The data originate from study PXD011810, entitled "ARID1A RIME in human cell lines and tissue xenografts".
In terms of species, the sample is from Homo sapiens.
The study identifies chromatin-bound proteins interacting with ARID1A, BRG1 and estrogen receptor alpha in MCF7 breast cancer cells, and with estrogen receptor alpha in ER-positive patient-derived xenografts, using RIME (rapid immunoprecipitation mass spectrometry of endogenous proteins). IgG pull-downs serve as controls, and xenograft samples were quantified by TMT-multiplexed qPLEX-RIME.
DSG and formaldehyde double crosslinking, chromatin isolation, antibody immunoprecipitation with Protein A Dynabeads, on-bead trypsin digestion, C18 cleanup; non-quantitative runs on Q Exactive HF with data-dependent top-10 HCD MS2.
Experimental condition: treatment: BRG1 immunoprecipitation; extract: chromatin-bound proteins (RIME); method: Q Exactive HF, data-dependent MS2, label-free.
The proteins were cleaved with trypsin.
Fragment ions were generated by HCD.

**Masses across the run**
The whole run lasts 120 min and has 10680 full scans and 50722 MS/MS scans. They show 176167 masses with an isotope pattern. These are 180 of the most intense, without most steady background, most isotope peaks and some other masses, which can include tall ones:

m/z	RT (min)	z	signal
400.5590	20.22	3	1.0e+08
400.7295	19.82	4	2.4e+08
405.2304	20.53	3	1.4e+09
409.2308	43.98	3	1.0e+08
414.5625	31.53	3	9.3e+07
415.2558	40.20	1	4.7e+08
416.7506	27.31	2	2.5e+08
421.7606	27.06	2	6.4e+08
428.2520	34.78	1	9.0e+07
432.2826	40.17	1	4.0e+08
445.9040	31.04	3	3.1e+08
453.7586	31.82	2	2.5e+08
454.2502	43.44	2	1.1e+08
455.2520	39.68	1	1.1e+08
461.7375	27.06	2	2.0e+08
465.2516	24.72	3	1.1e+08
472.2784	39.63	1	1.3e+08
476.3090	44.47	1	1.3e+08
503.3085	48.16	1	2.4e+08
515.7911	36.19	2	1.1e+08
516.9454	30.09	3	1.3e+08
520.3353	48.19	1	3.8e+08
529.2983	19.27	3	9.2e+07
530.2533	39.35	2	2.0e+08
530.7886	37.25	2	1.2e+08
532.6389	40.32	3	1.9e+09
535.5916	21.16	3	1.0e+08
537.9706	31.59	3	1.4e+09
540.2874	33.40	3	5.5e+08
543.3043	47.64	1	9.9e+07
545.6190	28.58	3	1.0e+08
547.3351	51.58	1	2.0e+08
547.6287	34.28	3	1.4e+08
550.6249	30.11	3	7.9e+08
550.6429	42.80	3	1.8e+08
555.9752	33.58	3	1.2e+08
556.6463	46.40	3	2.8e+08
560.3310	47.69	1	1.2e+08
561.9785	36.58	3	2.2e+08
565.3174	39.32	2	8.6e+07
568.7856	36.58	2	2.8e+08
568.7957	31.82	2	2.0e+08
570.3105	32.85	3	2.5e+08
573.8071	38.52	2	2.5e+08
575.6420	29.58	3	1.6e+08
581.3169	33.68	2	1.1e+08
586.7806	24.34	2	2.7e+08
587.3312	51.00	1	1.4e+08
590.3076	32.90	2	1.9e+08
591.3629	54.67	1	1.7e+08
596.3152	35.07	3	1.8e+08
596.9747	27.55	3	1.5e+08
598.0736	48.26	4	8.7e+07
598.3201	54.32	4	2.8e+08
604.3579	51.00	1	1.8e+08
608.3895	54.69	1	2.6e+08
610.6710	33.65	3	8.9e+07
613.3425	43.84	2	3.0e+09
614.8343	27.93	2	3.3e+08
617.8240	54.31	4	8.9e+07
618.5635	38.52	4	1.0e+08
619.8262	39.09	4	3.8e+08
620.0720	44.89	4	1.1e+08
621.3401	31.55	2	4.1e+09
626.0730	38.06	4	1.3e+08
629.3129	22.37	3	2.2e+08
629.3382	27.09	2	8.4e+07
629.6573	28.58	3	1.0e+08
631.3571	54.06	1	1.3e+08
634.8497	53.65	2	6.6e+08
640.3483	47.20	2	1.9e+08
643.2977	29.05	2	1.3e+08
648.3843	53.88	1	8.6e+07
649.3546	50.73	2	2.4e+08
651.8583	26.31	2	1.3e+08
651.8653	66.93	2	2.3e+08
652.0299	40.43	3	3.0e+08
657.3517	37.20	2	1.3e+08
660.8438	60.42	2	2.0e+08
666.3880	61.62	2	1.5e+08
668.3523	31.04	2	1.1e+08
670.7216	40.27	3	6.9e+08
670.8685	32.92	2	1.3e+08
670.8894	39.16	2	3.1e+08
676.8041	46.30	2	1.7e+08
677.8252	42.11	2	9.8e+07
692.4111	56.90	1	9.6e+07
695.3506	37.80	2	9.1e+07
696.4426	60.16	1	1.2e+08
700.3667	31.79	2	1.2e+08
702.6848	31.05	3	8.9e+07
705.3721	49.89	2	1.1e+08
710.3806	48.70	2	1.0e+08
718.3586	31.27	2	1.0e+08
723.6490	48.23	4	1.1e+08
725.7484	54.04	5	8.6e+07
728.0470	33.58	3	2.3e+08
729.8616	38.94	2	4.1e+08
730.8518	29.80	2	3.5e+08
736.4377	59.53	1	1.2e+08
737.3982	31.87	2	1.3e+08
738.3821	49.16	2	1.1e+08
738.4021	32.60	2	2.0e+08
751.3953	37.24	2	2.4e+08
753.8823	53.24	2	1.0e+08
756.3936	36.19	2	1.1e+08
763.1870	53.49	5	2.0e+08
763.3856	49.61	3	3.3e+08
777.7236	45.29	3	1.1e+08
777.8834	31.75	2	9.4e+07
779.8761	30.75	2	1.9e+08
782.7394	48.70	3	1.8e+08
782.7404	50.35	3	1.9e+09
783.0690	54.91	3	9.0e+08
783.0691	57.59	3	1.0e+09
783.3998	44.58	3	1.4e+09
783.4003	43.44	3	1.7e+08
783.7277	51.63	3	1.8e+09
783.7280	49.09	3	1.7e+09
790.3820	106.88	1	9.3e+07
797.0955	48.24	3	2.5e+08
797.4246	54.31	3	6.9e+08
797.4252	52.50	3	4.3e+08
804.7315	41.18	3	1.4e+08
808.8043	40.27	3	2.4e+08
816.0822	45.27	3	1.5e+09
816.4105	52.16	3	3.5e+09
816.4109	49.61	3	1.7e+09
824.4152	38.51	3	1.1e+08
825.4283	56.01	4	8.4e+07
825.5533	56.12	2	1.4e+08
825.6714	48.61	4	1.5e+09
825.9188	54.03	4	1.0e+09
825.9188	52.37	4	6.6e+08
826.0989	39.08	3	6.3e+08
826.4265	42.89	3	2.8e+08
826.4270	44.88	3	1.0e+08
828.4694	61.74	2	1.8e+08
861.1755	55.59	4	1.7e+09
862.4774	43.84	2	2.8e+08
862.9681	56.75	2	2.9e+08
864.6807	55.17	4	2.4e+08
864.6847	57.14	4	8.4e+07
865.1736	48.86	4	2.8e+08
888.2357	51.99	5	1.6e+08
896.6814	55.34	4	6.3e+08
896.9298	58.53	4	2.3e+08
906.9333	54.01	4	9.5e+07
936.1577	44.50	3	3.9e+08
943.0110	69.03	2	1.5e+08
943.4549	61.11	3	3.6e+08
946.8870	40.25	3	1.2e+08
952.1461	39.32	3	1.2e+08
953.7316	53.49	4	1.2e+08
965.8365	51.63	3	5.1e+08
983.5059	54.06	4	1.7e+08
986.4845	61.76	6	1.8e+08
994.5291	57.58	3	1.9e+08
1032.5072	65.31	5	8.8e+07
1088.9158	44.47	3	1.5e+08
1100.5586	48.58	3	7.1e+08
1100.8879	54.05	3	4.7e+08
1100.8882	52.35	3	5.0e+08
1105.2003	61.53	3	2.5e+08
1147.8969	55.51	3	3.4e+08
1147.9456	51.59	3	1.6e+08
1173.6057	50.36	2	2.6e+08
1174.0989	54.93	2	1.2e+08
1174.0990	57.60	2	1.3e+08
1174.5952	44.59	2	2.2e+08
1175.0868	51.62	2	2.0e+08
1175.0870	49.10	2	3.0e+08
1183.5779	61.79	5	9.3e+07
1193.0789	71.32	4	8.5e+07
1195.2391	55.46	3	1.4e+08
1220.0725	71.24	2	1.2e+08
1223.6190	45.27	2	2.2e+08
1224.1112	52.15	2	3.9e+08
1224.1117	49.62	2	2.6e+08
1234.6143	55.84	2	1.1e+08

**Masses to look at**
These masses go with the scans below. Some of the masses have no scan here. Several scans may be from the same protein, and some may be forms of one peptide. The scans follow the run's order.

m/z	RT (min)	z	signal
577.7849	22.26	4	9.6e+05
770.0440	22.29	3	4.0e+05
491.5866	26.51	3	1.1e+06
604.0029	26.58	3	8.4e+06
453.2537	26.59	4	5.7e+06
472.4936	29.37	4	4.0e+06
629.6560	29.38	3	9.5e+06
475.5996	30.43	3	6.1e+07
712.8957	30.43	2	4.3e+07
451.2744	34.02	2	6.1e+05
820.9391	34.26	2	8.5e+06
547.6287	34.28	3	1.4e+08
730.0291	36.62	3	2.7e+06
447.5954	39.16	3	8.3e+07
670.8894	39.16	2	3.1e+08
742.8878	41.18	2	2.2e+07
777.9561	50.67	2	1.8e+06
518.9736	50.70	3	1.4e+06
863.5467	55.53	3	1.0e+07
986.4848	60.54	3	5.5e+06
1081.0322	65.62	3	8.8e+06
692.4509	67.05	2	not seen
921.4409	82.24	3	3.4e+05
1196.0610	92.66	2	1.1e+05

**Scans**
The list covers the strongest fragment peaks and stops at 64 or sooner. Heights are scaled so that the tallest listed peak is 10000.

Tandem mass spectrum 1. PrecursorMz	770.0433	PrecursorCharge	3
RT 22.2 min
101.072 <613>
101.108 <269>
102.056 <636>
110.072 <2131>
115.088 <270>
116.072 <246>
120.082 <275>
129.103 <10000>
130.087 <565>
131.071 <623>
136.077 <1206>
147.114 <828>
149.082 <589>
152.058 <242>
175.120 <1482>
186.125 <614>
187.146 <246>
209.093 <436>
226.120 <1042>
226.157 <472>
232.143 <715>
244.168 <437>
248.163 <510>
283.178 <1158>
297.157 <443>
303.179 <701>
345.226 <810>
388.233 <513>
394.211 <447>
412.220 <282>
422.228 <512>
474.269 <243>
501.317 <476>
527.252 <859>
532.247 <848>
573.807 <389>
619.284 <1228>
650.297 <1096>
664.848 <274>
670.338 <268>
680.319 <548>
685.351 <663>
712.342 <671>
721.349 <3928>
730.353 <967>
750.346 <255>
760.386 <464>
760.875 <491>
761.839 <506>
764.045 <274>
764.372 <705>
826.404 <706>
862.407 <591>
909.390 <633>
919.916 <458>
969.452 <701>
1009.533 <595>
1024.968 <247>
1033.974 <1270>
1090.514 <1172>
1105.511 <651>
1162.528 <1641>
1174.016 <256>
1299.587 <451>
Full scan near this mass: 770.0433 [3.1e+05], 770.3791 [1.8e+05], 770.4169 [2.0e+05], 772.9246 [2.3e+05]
Candidates, best first:
* KLEVDSHSLHGPVNDEESSTK: 0.99
Fragment ions: 101.11: a1 | 102.06: E immonium | 110.07: H immonium | 116.07: y2-NH3²⁺ | 129.10: y1-H2O | 130.09: y1-NH3 | 147.11: y1 | 248.16: y2 | 422.23: y4 | 573.81: b10²⁺ | 650.30: y12²⁺ | 680.32: y6 | 750.35: y14²⁺ | 764.05: precursor-H2O³⁺ | 764.37: precursor-NH3³⁺ | 862.41: y16²⁺ | 909.39: y8 | 919.92: y17²⁺ | 969.45: y18²⁺ | 1009.53: b9 | 1024.97: y19-H2O²⁺ | 1033.97: y19²⁺ | 1090.51: y20²⁺ | 1105.51: y10 | 1162.53: y11 | 1299.59: y12

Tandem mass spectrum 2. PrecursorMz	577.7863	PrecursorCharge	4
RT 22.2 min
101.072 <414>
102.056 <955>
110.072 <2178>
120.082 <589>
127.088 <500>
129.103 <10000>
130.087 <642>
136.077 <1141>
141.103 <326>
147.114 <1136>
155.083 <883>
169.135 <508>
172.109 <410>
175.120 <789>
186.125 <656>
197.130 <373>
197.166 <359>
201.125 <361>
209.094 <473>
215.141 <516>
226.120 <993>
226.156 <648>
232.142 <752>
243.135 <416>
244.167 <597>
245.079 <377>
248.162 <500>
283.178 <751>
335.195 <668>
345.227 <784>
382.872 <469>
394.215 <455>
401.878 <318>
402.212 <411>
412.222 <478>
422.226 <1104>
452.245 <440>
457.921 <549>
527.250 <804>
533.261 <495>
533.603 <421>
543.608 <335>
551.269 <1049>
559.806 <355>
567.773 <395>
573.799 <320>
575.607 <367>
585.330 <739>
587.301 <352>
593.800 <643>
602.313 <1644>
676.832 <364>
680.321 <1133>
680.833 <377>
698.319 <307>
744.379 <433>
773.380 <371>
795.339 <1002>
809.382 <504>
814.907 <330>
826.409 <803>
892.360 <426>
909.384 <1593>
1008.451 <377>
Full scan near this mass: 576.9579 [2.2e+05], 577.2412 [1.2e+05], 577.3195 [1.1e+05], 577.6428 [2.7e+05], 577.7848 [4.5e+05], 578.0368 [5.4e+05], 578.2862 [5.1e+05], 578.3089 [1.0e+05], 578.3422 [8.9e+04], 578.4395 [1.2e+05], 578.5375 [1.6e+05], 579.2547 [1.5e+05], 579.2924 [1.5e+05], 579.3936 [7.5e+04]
The same neutral mass as scan 1, at another charge and at about the same time. Recurring here: scan 1's b10²⁺, y1, y2, y4, y6 and y8.
Candidates, best first:
* KLEVDSHSLHGPVNDEESSTK: 0.99
Fragment ions: 102.06: E immonium | 110.07: H immonium | 129.10: y1-H2O | 130.09: y1-NH3 | 147.11: y1 | 248.16: y2 | 335.20: y3 | 382.87: b10³⁺ | 401.88: b11³⁺ | 402.21: b11³⁺ iso1 | 422.23: y4 | 533.26: y5-H2O | 543.61: b15³⁺ | 551.27: y5 | 573.80: b10²⁺ | 585.33: b5 | 593.80: b11-NH3²⁺ | 602.31: b11²⁺ | 680.32: y6 | 698.32: y13-NH3²⁺ | 795.34: y7 | 814.91: b15²⁺ | 892.36: y8-NH3 | 909.38: y8 | 1008.45: y9

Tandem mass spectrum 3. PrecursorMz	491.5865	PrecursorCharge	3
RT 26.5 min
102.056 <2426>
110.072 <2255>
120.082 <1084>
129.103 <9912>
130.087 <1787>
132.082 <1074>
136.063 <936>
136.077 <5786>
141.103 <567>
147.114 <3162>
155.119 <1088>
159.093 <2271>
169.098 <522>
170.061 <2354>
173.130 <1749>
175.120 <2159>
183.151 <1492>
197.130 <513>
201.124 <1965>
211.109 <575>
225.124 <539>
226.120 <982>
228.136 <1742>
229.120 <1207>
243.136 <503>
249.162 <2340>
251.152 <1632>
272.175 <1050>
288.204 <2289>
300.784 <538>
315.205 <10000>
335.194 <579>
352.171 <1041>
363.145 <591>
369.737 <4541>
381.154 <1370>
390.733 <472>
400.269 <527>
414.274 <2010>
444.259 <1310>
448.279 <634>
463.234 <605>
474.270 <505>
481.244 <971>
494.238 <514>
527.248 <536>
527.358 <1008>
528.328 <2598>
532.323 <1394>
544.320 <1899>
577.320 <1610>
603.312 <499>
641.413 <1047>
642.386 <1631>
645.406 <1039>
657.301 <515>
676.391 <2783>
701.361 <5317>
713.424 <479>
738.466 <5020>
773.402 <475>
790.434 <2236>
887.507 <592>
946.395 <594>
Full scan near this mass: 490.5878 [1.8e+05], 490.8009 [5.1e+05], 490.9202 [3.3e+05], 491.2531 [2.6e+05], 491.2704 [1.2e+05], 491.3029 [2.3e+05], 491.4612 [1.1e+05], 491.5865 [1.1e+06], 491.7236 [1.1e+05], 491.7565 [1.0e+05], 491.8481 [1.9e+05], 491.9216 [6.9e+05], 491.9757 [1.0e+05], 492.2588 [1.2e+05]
Candidates, best first:
* WKNSDEADLVPAK: 0.99
Fragment ions: 102.06: E immonium | 129.10: y1-H2O | 130.09: y1-NH3 | 147.11: y1 | 159.09: W immonium | 201.12: y2-NH3 | 315.21: y3 | 414.27: y4 | 527.36: y5 | 642.39: y6 | 713.42: y7 | 946.40: b8

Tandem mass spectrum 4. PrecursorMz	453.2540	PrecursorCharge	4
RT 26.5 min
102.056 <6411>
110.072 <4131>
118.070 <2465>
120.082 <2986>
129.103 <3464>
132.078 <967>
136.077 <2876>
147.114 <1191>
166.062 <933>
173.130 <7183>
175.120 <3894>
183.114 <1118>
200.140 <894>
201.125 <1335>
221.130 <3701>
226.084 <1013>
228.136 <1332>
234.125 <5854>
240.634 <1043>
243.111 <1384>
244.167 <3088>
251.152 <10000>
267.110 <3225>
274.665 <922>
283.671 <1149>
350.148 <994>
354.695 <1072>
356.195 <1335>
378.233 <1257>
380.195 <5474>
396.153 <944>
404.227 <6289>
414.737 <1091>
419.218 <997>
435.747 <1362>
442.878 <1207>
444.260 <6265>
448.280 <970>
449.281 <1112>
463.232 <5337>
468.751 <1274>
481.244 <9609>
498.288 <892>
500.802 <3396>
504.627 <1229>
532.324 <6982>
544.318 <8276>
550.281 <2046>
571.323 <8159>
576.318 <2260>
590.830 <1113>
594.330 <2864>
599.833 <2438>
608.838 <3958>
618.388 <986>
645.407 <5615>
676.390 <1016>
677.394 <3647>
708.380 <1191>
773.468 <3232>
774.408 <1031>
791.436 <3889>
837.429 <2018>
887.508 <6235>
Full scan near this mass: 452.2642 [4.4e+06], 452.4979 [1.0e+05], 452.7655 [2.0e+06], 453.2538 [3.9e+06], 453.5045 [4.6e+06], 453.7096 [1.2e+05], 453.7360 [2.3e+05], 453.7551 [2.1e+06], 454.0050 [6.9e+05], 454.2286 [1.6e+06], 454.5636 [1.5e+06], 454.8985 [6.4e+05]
Candidates, best first:
* IHETIESINQLKTQR: 0.99
Fragment ions: 102.06: E immonium | 110.07: H immonium | 173.13: int SI-CO | 175.12: y1 | 183.11: int SI-H2O | 200.14: int IN-CO | 201.13: int SI | 228.14: int IN | 243.11: int NQ | 251.15: b2 | 267.11: int HE | 356.20: int INQ | 378.23: y6-H2O²⁺ | 380.20: b3 | 404.23: y3 | 435.75: y7-NH3²⁺ | 444.26: y7²⁺ | 463.23: b4-H2O | 481.24: b4 | 500.80: y8²⁺ | 532.32: y4 | 544.32: y9²⁺ | 576.32: b5-H2O | 594.33: b5 | 599.83: y10-H2O²⁺ | 608.84: y10²⁺ | 645.41: y5 | 773.47: y6 | 887.51: y7

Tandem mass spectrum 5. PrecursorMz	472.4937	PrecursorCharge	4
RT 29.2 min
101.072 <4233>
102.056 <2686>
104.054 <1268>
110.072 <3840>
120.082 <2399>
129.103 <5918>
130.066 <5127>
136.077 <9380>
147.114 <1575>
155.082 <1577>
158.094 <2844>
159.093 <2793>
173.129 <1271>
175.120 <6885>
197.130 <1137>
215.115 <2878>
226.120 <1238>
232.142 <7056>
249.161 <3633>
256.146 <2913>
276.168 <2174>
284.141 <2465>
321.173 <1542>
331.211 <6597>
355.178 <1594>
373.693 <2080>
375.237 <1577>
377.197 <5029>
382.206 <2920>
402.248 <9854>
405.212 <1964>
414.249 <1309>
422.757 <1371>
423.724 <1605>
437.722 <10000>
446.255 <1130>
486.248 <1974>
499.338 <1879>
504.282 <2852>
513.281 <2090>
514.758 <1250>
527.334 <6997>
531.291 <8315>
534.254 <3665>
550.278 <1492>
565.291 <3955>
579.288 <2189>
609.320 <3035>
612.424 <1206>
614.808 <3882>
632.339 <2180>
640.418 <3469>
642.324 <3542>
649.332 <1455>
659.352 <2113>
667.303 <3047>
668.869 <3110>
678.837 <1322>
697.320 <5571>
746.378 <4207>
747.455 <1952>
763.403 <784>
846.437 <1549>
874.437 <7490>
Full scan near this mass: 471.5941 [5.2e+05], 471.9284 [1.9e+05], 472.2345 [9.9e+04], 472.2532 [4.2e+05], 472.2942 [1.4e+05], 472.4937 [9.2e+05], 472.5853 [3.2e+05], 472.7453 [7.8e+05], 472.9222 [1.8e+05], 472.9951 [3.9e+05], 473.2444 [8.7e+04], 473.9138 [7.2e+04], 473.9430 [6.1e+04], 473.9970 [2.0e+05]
Candidates, best first:
* RAAFYHQPWAQEAVGR: 0.99
Fragment ions: 101.07: Q immonium | 102.06: E immonium | 110.07: H immonium | 120.08: F immonium | 136.08: Y immonium | 158.09: y1-NH3 | 159.09: W immonium | 175.12: y1 | 215.12: y2-NH3 | 226.12: int QP | 232.14: y2 | 256.15: int PW-CO | 284.14: int PW | 321.17: y6-H2O²⁺ | 331.21: y3 | 355.18: int PWA | 373.69: b6²⁺ | 402.25: y4 | 437.72: b7²⁺ | 446.26: b4 | 486.25: b8²⁺ | 513.28: y5-H2O | 531.29: y5 | 579.29: b9²⁺ | 609.32: b5 | 614.81: b10²⁺ | 642.32: y6-NH3 | 659.35: y6 | 678.84: b11²⁺ | 746.38: b6 | 846.44: a7 | 874.44: b7

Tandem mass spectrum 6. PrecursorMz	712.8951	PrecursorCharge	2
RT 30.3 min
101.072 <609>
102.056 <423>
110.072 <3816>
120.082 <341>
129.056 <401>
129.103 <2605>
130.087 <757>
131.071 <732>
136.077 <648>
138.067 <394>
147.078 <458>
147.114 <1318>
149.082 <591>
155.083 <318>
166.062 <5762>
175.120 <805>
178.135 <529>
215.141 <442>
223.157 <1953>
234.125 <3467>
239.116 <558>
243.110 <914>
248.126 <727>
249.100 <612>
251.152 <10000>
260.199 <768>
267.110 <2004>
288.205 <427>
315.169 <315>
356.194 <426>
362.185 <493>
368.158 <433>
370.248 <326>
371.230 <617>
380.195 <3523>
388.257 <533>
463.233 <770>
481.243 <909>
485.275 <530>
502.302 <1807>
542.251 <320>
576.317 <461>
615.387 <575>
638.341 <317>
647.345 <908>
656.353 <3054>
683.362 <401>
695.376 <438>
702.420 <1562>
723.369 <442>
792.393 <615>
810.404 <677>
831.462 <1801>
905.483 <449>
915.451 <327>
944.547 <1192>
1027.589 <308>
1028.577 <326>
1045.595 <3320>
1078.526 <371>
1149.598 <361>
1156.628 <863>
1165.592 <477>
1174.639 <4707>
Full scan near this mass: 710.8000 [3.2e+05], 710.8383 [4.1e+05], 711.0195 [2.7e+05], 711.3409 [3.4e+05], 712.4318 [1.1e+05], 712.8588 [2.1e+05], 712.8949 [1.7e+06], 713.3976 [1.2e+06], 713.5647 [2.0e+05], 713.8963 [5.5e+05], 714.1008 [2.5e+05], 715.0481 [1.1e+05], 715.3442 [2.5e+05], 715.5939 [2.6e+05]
Compared with scan 4, this peptide measures about 385.21 Da lighter. Recurring here: scan 4's b2, b3 and b4. Moved by the same mass: that scan's y4 to 147.11 (y1 here), y5 to 260.20 (y2 here), y6 to 388.26 (y3 here), y7 to 502.30 (y4 here).
Candidates, best first:
* IHETIESINQLK: 0.99
Fragment ions: 101.07: Q immonium | 102.06: E immonium | 110.07: H immonium | 129.10: y1-H2O | 130.09: y1-NH3 | 147.11: y1 | 215.14: int TI | 223.16: a2 | 239.12: int HE-CO | 243.11: int NQ | 249.10: int HE-H2O | 251.15: b2 | 260.20: y2 | 267.11: int HE | 315.17: int SIN | 356.19: int INQ | 368.16: int HET | 370.25: y3-H2O | 371.23: y3-NH3 | 380.20: b3 | 388.26: y3 | 463.23: b4-H2O | 481.24: b4 | 485.28: y4-NH3 | 502.30: y4 | 576.32: b5-H2O | 615.39: y5 | 647.35: y11-H2O²⁺ | 656.35: y11²⁺ | 695.38: a6 | 702.42: y6 | 723.37: b6 | 792.39: b7-H2O | 810.40: b7 | 831.46: y7 | 905.48: b8-H2O | 944.55: y8 | 1027.59: y9-H2O | 1028.58: y9-NH3 | 1045.60: y9 | 1156.63: y10-H2O | 1165.59: b10 | 1174.64: y10

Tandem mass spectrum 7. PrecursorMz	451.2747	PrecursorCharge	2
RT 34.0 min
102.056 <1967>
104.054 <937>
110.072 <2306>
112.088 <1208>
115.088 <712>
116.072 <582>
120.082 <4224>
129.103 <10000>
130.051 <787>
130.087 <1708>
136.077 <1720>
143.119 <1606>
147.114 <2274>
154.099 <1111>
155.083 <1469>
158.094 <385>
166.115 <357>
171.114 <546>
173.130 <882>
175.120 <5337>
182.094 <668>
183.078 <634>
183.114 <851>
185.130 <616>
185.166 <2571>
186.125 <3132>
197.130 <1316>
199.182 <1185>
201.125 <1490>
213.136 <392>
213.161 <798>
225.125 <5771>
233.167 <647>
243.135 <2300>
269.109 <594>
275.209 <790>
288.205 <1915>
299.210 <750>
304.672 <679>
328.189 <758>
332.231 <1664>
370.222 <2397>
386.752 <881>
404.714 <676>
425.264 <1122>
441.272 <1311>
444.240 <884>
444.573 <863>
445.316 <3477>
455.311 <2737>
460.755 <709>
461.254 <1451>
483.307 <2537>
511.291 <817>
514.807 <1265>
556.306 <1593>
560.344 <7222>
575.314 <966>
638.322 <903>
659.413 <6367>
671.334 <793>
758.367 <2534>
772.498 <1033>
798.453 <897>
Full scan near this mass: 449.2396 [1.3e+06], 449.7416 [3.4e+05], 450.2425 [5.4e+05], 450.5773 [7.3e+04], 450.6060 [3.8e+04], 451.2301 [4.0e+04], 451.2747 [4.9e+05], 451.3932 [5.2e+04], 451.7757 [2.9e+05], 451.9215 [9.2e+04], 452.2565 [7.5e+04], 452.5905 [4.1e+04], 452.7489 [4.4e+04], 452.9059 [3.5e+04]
Candidates, best first:
* (ac)-SLVDLGKK: 0.99
Fragment ions: 102.06: a1 | 129.10: y1-H2O | 130.05: b1 | 130.09: y1-NH3 | 147.11: y1 | 225.13: b2-H2O | 243.14: b2 | 275.21: y2 | 299.21: int LGK | 328.19: int LVD | 332.23: y3 | 386.75: y7²⁺ | 441.27: int LVDL | 445.32: y4 | 560.34: y5 | 659.41: y6 | 772.50: y7

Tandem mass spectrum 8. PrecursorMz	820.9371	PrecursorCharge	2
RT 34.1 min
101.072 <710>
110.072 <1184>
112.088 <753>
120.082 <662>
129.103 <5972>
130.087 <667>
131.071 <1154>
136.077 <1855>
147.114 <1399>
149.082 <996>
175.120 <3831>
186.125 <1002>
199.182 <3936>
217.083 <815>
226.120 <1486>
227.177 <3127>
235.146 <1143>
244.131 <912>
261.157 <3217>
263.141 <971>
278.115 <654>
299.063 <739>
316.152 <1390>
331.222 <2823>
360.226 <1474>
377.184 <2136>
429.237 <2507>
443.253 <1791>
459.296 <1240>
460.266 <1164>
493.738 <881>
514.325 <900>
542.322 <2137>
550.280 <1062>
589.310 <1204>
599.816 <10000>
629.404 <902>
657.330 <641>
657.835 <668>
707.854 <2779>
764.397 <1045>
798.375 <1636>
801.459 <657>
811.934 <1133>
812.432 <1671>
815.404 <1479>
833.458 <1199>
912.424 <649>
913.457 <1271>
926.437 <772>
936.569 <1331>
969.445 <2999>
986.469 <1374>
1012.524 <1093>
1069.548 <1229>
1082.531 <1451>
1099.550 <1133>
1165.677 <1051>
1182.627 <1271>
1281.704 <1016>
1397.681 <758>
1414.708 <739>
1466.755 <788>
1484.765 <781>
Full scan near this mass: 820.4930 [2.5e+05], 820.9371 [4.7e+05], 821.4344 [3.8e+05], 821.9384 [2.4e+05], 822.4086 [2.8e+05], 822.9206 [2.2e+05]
Candidates, best first:
* IITDVIGNPEEERR: 0.99
Fragment ions: 112.09: R-NH3 immonium | 175.12: y1 | 199.18: a2 | 217.08: int TD | 227.18: b2 | 316.15: int TDV | 331.22: y2 | 429.24: int ITDV | 443.25: b4 | 460.27: y3 | 493.74: y8²⁺ | 514.33: a5 | 542.32: b5 | 550.28: y9²⁺ | 589.31: y4 | 599.82: y10²⁺ | 657.33: y11²⁺ | 657.84: y11²⁺ iso1 | 707.85: y12²⁺ | 764.40: y13²⁺ | 798.38: y6-NH3 | 811.93: precursor-H2O²⁺ | 812.43: precursor-NH3²⁺ | 815.40: y6 | 912.42: y7-NH3 | 969.45: y8-NH3 | 986.47: y8 | 1082.53: y9-NH3 | 1099.55: y9 | 1397.68: y12-NH3 | 1414.71: y12 | 1466.76: b13

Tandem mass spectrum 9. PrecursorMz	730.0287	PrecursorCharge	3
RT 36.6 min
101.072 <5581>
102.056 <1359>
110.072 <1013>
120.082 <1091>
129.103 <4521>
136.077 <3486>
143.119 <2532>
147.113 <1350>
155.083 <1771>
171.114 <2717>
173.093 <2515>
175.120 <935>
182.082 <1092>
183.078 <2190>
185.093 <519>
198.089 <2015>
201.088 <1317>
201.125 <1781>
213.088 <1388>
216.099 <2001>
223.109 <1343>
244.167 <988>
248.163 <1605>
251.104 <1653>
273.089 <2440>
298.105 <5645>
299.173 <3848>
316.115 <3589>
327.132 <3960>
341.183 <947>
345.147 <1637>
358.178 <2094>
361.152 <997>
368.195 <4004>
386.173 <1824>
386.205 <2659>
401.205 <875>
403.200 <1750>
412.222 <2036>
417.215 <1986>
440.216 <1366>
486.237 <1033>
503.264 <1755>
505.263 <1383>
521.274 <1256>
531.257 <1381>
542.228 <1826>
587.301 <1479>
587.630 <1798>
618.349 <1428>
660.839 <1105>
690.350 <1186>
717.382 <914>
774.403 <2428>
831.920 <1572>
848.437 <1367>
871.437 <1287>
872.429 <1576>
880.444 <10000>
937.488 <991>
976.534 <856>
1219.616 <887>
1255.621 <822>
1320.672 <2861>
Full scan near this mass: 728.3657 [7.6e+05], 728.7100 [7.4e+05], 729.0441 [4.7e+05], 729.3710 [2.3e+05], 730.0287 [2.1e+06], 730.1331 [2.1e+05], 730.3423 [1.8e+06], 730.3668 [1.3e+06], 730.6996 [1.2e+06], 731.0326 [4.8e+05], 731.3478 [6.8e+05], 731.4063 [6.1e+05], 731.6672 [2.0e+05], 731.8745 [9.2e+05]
Candidates, best first:
* EADLPDNITNEKTEIEQTK: 0.99
Fragment ions: 101.07: Q immonium | 102.06: a1 | 129.10: y1-H2O | 147.11: y1 | 173.09: a2 | 183.08: b2-H2O | 201.09: b2 | 248.16: y2 | 298.11: b3-H2O | 316.12: b3 | 327.13: int PDN | 440.22: int LPDN | 505.26: y4 | 618.35: y5 | 660.84: y11²⁺ | 717.38: y12²⁺ | 774.40: y13²⁺ | 831.92: y14²⁺ | 848.44: y7 | 871.44: y15-H2O²⁺ | 880.44: y15²⁺ | 976.53: y8 | 1219.62: y10 | 1320.67: y11

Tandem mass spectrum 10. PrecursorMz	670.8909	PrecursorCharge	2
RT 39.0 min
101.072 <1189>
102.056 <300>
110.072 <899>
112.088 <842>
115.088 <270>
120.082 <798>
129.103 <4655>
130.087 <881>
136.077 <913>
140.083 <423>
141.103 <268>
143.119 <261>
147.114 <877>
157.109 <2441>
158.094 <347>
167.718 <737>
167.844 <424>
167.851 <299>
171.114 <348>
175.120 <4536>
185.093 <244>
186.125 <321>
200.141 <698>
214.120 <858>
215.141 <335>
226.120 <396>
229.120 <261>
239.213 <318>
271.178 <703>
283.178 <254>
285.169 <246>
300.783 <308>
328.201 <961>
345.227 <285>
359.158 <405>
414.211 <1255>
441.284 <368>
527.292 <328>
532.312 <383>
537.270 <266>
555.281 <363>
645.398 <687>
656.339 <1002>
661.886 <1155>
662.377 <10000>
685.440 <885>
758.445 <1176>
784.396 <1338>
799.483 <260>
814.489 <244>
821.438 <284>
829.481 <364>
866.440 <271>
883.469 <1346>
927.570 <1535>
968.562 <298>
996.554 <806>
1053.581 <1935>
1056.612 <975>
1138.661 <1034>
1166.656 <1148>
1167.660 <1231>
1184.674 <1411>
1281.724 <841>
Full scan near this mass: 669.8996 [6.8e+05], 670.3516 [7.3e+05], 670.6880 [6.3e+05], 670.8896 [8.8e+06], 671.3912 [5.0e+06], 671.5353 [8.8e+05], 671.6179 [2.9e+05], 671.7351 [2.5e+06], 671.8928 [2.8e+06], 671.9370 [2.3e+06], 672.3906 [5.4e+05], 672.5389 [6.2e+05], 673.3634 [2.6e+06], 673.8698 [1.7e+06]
Candidates, best first:
* RQELEQVLGIR: 0.99
Fragment ions: 101.07: Q immonium | 102.06: E immonium | 112.09: R-NH3 immonium | 143.12: int LG-CO | 157.11: y1-H2O | 158.09: y1-NH3 | 171.11: int LG | 175.12: y1 | 271.18: y2-NH3 | 285.17: b2 | 328.20: y3-NH3 | 345.23: y3 | 414.21: b3 | 441.28: y4-NH3 | 527.29: b4 | 656.34: b5 | 661.89: precursor-H2O²⁺ | 662.38: precursor-NH3²⁺ | 685.44: y6 | 784.40: b6 | 814.49: y7 | 866.44: b7-NH3 | 883.47: b7 | 927.57: y8 | 968.56: a8 | 996.55: b8 | 1053.58: b9 | 1056.61: y9 | 1138.66: a10 | 1166.66: b10 | 1167.66: b10 iso1 | 1184.67: y10

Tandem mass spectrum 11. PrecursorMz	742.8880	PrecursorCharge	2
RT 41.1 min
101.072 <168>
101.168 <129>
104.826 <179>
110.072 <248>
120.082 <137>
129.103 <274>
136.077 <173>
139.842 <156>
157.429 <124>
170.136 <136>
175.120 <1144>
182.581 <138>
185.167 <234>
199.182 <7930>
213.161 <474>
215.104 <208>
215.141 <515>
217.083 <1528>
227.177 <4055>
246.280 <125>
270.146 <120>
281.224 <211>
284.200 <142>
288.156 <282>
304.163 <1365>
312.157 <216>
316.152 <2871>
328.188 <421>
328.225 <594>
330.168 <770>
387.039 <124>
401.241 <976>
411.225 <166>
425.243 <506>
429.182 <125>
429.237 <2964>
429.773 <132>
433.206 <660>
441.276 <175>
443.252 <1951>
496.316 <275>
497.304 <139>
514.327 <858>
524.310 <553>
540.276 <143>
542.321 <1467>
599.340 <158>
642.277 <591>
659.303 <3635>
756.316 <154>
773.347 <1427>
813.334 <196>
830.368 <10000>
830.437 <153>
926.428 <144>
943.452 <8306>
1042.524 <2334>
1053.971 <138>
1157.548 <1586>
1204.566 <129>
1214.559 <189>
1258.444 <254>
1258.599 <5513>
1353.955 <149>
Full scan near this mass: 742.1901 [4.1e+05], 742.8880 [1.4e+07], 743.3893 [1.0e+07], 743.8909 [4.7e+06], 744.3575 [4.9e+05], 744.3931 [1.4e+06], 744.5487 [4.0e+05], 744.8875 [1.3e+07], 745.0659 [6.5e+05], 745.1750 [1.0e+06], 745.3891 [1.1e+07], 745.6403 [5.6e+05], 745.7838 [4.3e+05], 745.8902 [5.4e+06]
Against scan 8, the neutral mass is about 156.10 Da lighter. Shared peaks include scan 8's b2, b4, b5 and y1. Shifted by that mass: that scan's y3 to 304.16 (y2 here), y4 to 433.21 (y3 here), y6 to 659.30 (y5 here), y8 to 830.37 (y7 here), y9 to 943.45 (y8 here).
Candidates, best first:
* IITDVIGNPEEER: 0.99
Fragment ions: 175.12: y1 | 185.17: int VI-CO | 199.18: a2 | 213.16: int VI | 215.10: int DV | 215.14: int IT | 217.08: int TD | 227.18: b2 | 304.16: y2 | 312.16: int ITD-H2O | 316.15: int TDV | 328.19: int DVI | 328.23: b3 | 330.17: int ITD | 425.24: b4-H2O | 429.24: int ITDV | 433.21: y3 | 443.25: b4 | 514.33: a5 | 524.31: b5-H2O | 542.32: b5 | 642.28: y5-NH3 | 659.30: y5 | 756.32: y6-NH3 | 773.35: y6 | 813.33: y7-NH3 | 830.37: y7 | 926.43: y8-NH3 | 943.45: y8 | 1042.52: y9 | 1157.55: y10 | 1258.60: y11

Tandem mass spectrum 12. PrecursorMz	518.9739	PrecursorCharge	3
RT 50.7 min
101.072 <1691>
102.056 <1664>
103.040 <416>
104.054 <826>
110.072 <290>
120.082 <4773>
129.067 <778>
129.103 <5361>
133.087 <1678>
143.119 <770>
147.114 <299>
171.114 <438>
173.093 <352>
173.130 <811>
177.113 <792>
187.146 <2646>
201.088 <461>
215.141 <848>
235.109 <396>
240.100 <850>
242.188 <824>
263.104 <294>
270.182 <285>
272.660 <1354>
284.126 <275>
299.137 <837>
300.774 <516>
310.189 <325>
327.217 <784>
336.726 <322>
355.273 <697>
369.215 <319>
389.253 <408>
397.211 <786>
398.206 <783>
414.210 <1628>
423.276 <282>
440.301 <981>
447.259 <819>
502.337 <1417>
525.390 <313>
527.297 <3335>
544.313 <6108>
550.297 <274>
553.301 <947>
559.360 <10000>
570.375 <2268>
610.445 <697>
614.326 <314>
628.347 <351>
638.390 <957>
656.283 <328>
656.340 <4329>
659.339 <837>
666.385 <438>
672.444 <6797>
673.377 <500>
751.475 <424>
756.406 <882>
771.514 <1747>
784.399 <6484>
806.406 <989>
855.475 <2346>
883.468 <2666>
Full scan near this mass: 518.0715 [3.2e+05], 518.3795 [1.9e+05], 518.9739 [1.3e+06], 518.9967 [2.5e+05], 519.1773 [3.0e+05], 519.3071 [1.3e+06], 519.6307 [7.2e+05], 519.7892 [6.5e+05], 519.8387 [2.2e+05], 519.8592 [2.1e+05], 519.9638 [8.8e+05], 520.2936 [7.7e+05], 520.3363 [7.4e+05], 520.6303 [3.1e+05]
Relative to scan 10, the neutral mass is about 214.13 Da heavier. Recurring here: that scan's b3, b4, b5, b6 and b7. Moved by the same mass: scan 10's y1 to 389.25 (y3 here), y3 to 559.36 (y5 here).
Candidates, best first:
* RQELEQVLGIRLT: 0.99
Fragment ions: 101.07: Q immonium | 102.06: y1-H2O | 143.12: int LG-CO | 171.11: int LG | 215.14: y2-H2O | 270.18: int VLG | 327.22: int GIR | 336.73: y6²⁺ | 389.25: y3 | 414.21: b3 | 440.30: int LGIR | 502.34: y4 | 527.30: b4 | 559.36: y5 | 628.35: a5 | 656.34: b5 | 672.44: y6 | 756.41: a6 | 771.51: y7 | 784.40: b6 | 855.48: a7 | 883.47: b7
Probable second peptide in the scan: LKIPEGLFDPSNVK (3+, m/z 519.63): 147.11: y1 | 242.19: b2 | 355.27: b3 | 447.26: y4 | 544.31: y5 | 638.39: b6 | 659.34: y6 | 751.48: b7 | 806.41: y7

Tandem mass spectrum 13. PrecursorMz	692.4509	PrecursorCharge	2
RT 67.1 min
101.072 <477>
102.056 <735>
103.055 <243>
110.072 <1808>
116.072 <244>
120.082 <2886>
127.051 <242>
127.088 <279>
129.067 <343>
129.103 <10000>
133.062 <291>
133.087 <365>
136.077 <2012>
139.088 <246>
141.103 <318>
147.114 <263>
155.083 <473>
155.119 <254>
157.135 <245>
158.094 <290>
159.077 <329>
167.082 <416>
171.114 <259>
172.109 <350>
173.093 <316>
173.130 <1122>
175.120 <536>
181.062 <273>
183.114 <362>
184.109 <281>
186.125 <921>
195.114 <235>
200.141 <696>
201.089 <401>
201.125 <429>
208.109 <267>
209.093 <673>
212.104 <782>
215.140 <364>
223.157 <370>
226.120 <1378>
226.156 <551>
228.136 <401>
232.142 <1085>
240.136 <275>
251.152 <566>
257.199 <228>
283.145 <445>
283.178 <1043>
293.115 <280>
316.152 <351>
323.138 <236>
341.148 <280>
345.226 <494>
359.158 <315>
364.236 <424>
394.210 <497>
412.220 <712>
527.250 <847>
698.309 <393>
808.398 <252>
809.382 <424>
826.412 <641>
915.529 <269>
Candidates, best first: unidentified

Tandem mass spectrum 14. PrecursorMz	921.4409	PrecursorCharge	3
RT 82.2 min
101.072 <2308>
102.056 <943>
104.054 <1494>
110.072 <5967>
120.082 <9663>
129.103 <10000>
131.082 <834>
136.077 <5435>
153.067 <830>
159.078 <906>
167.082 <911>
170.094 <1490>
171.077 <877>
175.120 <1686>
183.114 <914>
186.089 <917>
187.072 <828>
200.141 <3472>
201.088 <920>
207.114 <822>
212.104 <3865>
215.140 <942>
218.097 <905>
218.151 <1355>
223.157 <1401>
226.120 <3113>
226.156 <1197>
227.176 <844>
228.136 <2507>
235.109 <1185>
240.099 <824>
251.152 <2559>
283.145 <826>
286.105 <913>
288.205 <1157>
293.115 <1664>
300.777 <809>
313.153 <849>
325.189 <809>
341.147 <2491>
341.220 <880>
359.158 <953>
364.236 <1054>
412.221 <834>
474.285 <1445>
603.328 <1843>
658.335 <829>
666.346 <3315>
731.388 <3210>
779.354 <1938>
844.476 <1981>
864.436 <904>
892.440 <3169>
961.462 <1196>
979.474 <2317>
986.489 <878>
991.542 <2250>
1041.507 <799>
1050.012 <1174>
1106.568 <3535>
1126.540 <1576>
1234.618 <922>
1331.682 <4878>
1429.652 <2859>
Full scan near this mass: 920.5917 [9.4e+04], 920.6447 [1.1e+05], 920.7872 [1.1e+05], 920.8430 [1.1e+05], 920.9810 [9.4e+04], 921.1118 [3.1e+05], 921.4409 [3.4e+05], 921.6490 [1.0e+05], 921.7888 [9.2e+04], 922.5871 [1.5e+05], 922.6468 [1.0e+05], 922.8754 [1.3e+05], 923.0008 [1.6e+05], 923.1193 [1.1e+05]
Candidates, best first:
* TQRDFMLSFSTDPQDFIQEWLR isolated at M+2: 0.99
Fragment ions: 101.07: Q immonium | 102.06: E immonium | 104.05: M immonium | 120.08: F immonium | 175.12: y1 | 207.11: int SF-CO | 212.10: b2-H2O | 226.12: int PQ | 235.11: int SF | 288.21: y2 | 341.15: int DPQ | 474.29: y3 | 603.33: y4 | 666.35: y10²⁺ | 731.39: y5 | 779.35: b6 | 844.48: y6 | 892.44: b7 | 961.46: b8-H2O | 979.47: b8 | 991.54: y7 | 1106.57: y8 | 1126.54: b9 | 1234.62: y9 | 1331.68: y10 | 1429.65: b12

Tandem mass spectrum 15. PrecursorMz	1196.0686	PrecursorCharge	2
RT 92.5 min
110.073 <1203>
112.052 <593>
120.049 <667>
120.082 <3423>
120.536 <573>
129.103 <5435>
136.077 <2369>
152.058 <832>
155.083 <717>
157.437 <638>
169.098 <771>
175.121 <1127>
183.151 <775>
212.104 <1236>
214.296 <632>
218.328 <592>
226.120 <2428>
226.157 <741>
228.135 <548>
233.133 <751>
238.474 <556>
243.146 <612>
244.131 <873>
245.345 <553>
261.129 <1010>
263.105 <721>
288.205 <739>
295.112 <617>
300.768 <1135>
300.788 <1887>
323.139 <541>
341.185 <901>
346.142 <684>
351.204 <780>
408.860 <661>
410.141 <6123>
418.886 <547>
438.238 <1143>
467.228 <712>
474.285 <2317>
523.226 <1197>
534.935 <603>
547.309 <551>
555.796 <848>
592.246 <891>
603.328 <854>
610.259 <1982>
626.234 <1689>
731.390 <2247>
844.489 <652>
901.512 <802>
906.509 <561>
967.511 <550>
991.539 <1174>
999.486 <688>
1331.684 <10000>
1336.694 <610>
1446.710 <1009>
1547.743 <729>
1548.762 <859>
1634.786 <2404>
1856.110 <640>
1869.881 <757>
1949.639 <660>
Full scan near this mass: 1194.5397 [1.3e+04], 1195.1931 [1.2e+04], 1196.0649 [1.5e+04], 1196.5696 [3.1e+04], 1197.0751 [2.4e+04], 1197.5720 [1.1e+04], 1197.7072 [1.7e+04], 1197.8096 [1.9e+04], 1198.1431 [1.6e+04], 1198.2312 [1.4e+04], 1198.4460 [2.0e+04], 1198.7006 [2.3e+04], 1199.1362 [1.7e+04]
Candidates, best first:
* DFM(ox)LSFSTDPQDFIQEWLR: 0.90
Fragment ions: 120.08: F immonium | 175.12: y1 | 226.12: int PQ | 233.13: int M(ox)L-CO | 261.13: int M(ox)L | 263.11: b2 | 288.21: y2 | 295.11: int FM(ox) | 346.14: b3-CH4SO | 410.14: b3 | 474.29: y3 | 523.23: b4 | 592.25: b5-H2O | 603.33: y4 | 610.26: b5 | 731.39: y5 | 991.54: y7 | 1331.68: y10 | 1446.71: y11 | 1634.79: y13

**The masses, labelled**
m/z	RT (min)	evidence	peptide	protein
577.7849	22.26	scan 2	KLEVDSHSLHGPVNDEESSTK	REST
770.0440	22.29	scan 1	KLEVDSHSLHGPVNDEESSTK	REST
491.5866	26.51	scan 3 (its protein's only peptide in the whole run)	WKNSDEADLVPAK	CBX1 (rests on one peptide)
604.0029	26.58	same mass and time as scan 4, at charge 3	IHETIESINQLKTQR	SMARCD2
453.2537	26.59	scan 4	IHETIESINQLKTQR	SMARCD2
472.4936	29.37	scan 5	RAAFYHQPWAQEAVGR	SMARCD2
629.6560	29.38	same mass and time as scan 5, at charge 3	RAAFYHQPWAQEAVGR	SMARCD2
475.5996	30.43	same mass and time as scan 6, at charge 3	IHETIESINQLK	SMARCD2 (or a close relative)
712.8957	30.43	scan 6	IHETIESINQLK	SMARCD2 (or a close relative)
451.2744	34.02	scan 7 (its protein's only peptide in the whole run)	(ac)-SLVDLGKK	GABPB1 (rests on one peptide)
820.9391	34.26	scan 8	IITDVIGNPEEERR	SMARCD2
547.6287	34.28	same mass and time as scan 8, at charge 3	IITDVIGNPEEERR	SMARCD2
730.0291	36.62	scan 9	EADLPDNITNEKTEIEQTK	REST
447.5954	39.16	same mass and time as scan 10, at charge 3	RQELEQVLGIR	SMARCD2
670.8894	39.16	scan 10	RQELEQVLGIR	SMARCD2
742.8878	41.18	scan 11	IITDVIGNPEEER	SMARCD2
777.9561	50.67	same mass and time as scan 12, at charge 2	RQELEQVLGIRLT	SMARCD2
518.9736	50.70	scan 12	RQELEQVLGIRLT	SMARCD2
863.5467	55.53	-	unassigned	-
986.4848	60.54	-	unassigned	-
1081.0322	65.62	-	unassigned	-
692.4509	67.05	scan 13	unassigned	-
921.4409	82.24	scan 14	TQRDFMLSFSTDPQDFIQEWLR isolated at M+2	SMARCD2
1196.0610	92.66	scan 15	DFM(ox)LSFSTDPQDFIQEWLR	SMARCD2

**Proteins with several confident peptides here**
- Scans 1, 2 and 9: 2 peptides of RE1-silencing transcription factor (REST, Q13127). These scans cover residues 434-452 and 522-542 of its 1097 residues.
- Scans 4, 5, 6, 8, 10, 11, 12, 14 and 15: 9 peptides of SWI/SNF-related matrix-associated actin-dependent regulator of chromatin subfamily D member 2 (SMARCD2, Q92925). These scans cover residues 440-473, 481-509 and 519-531 of its 531 residues. 1 of the peptides could also come from a close relative.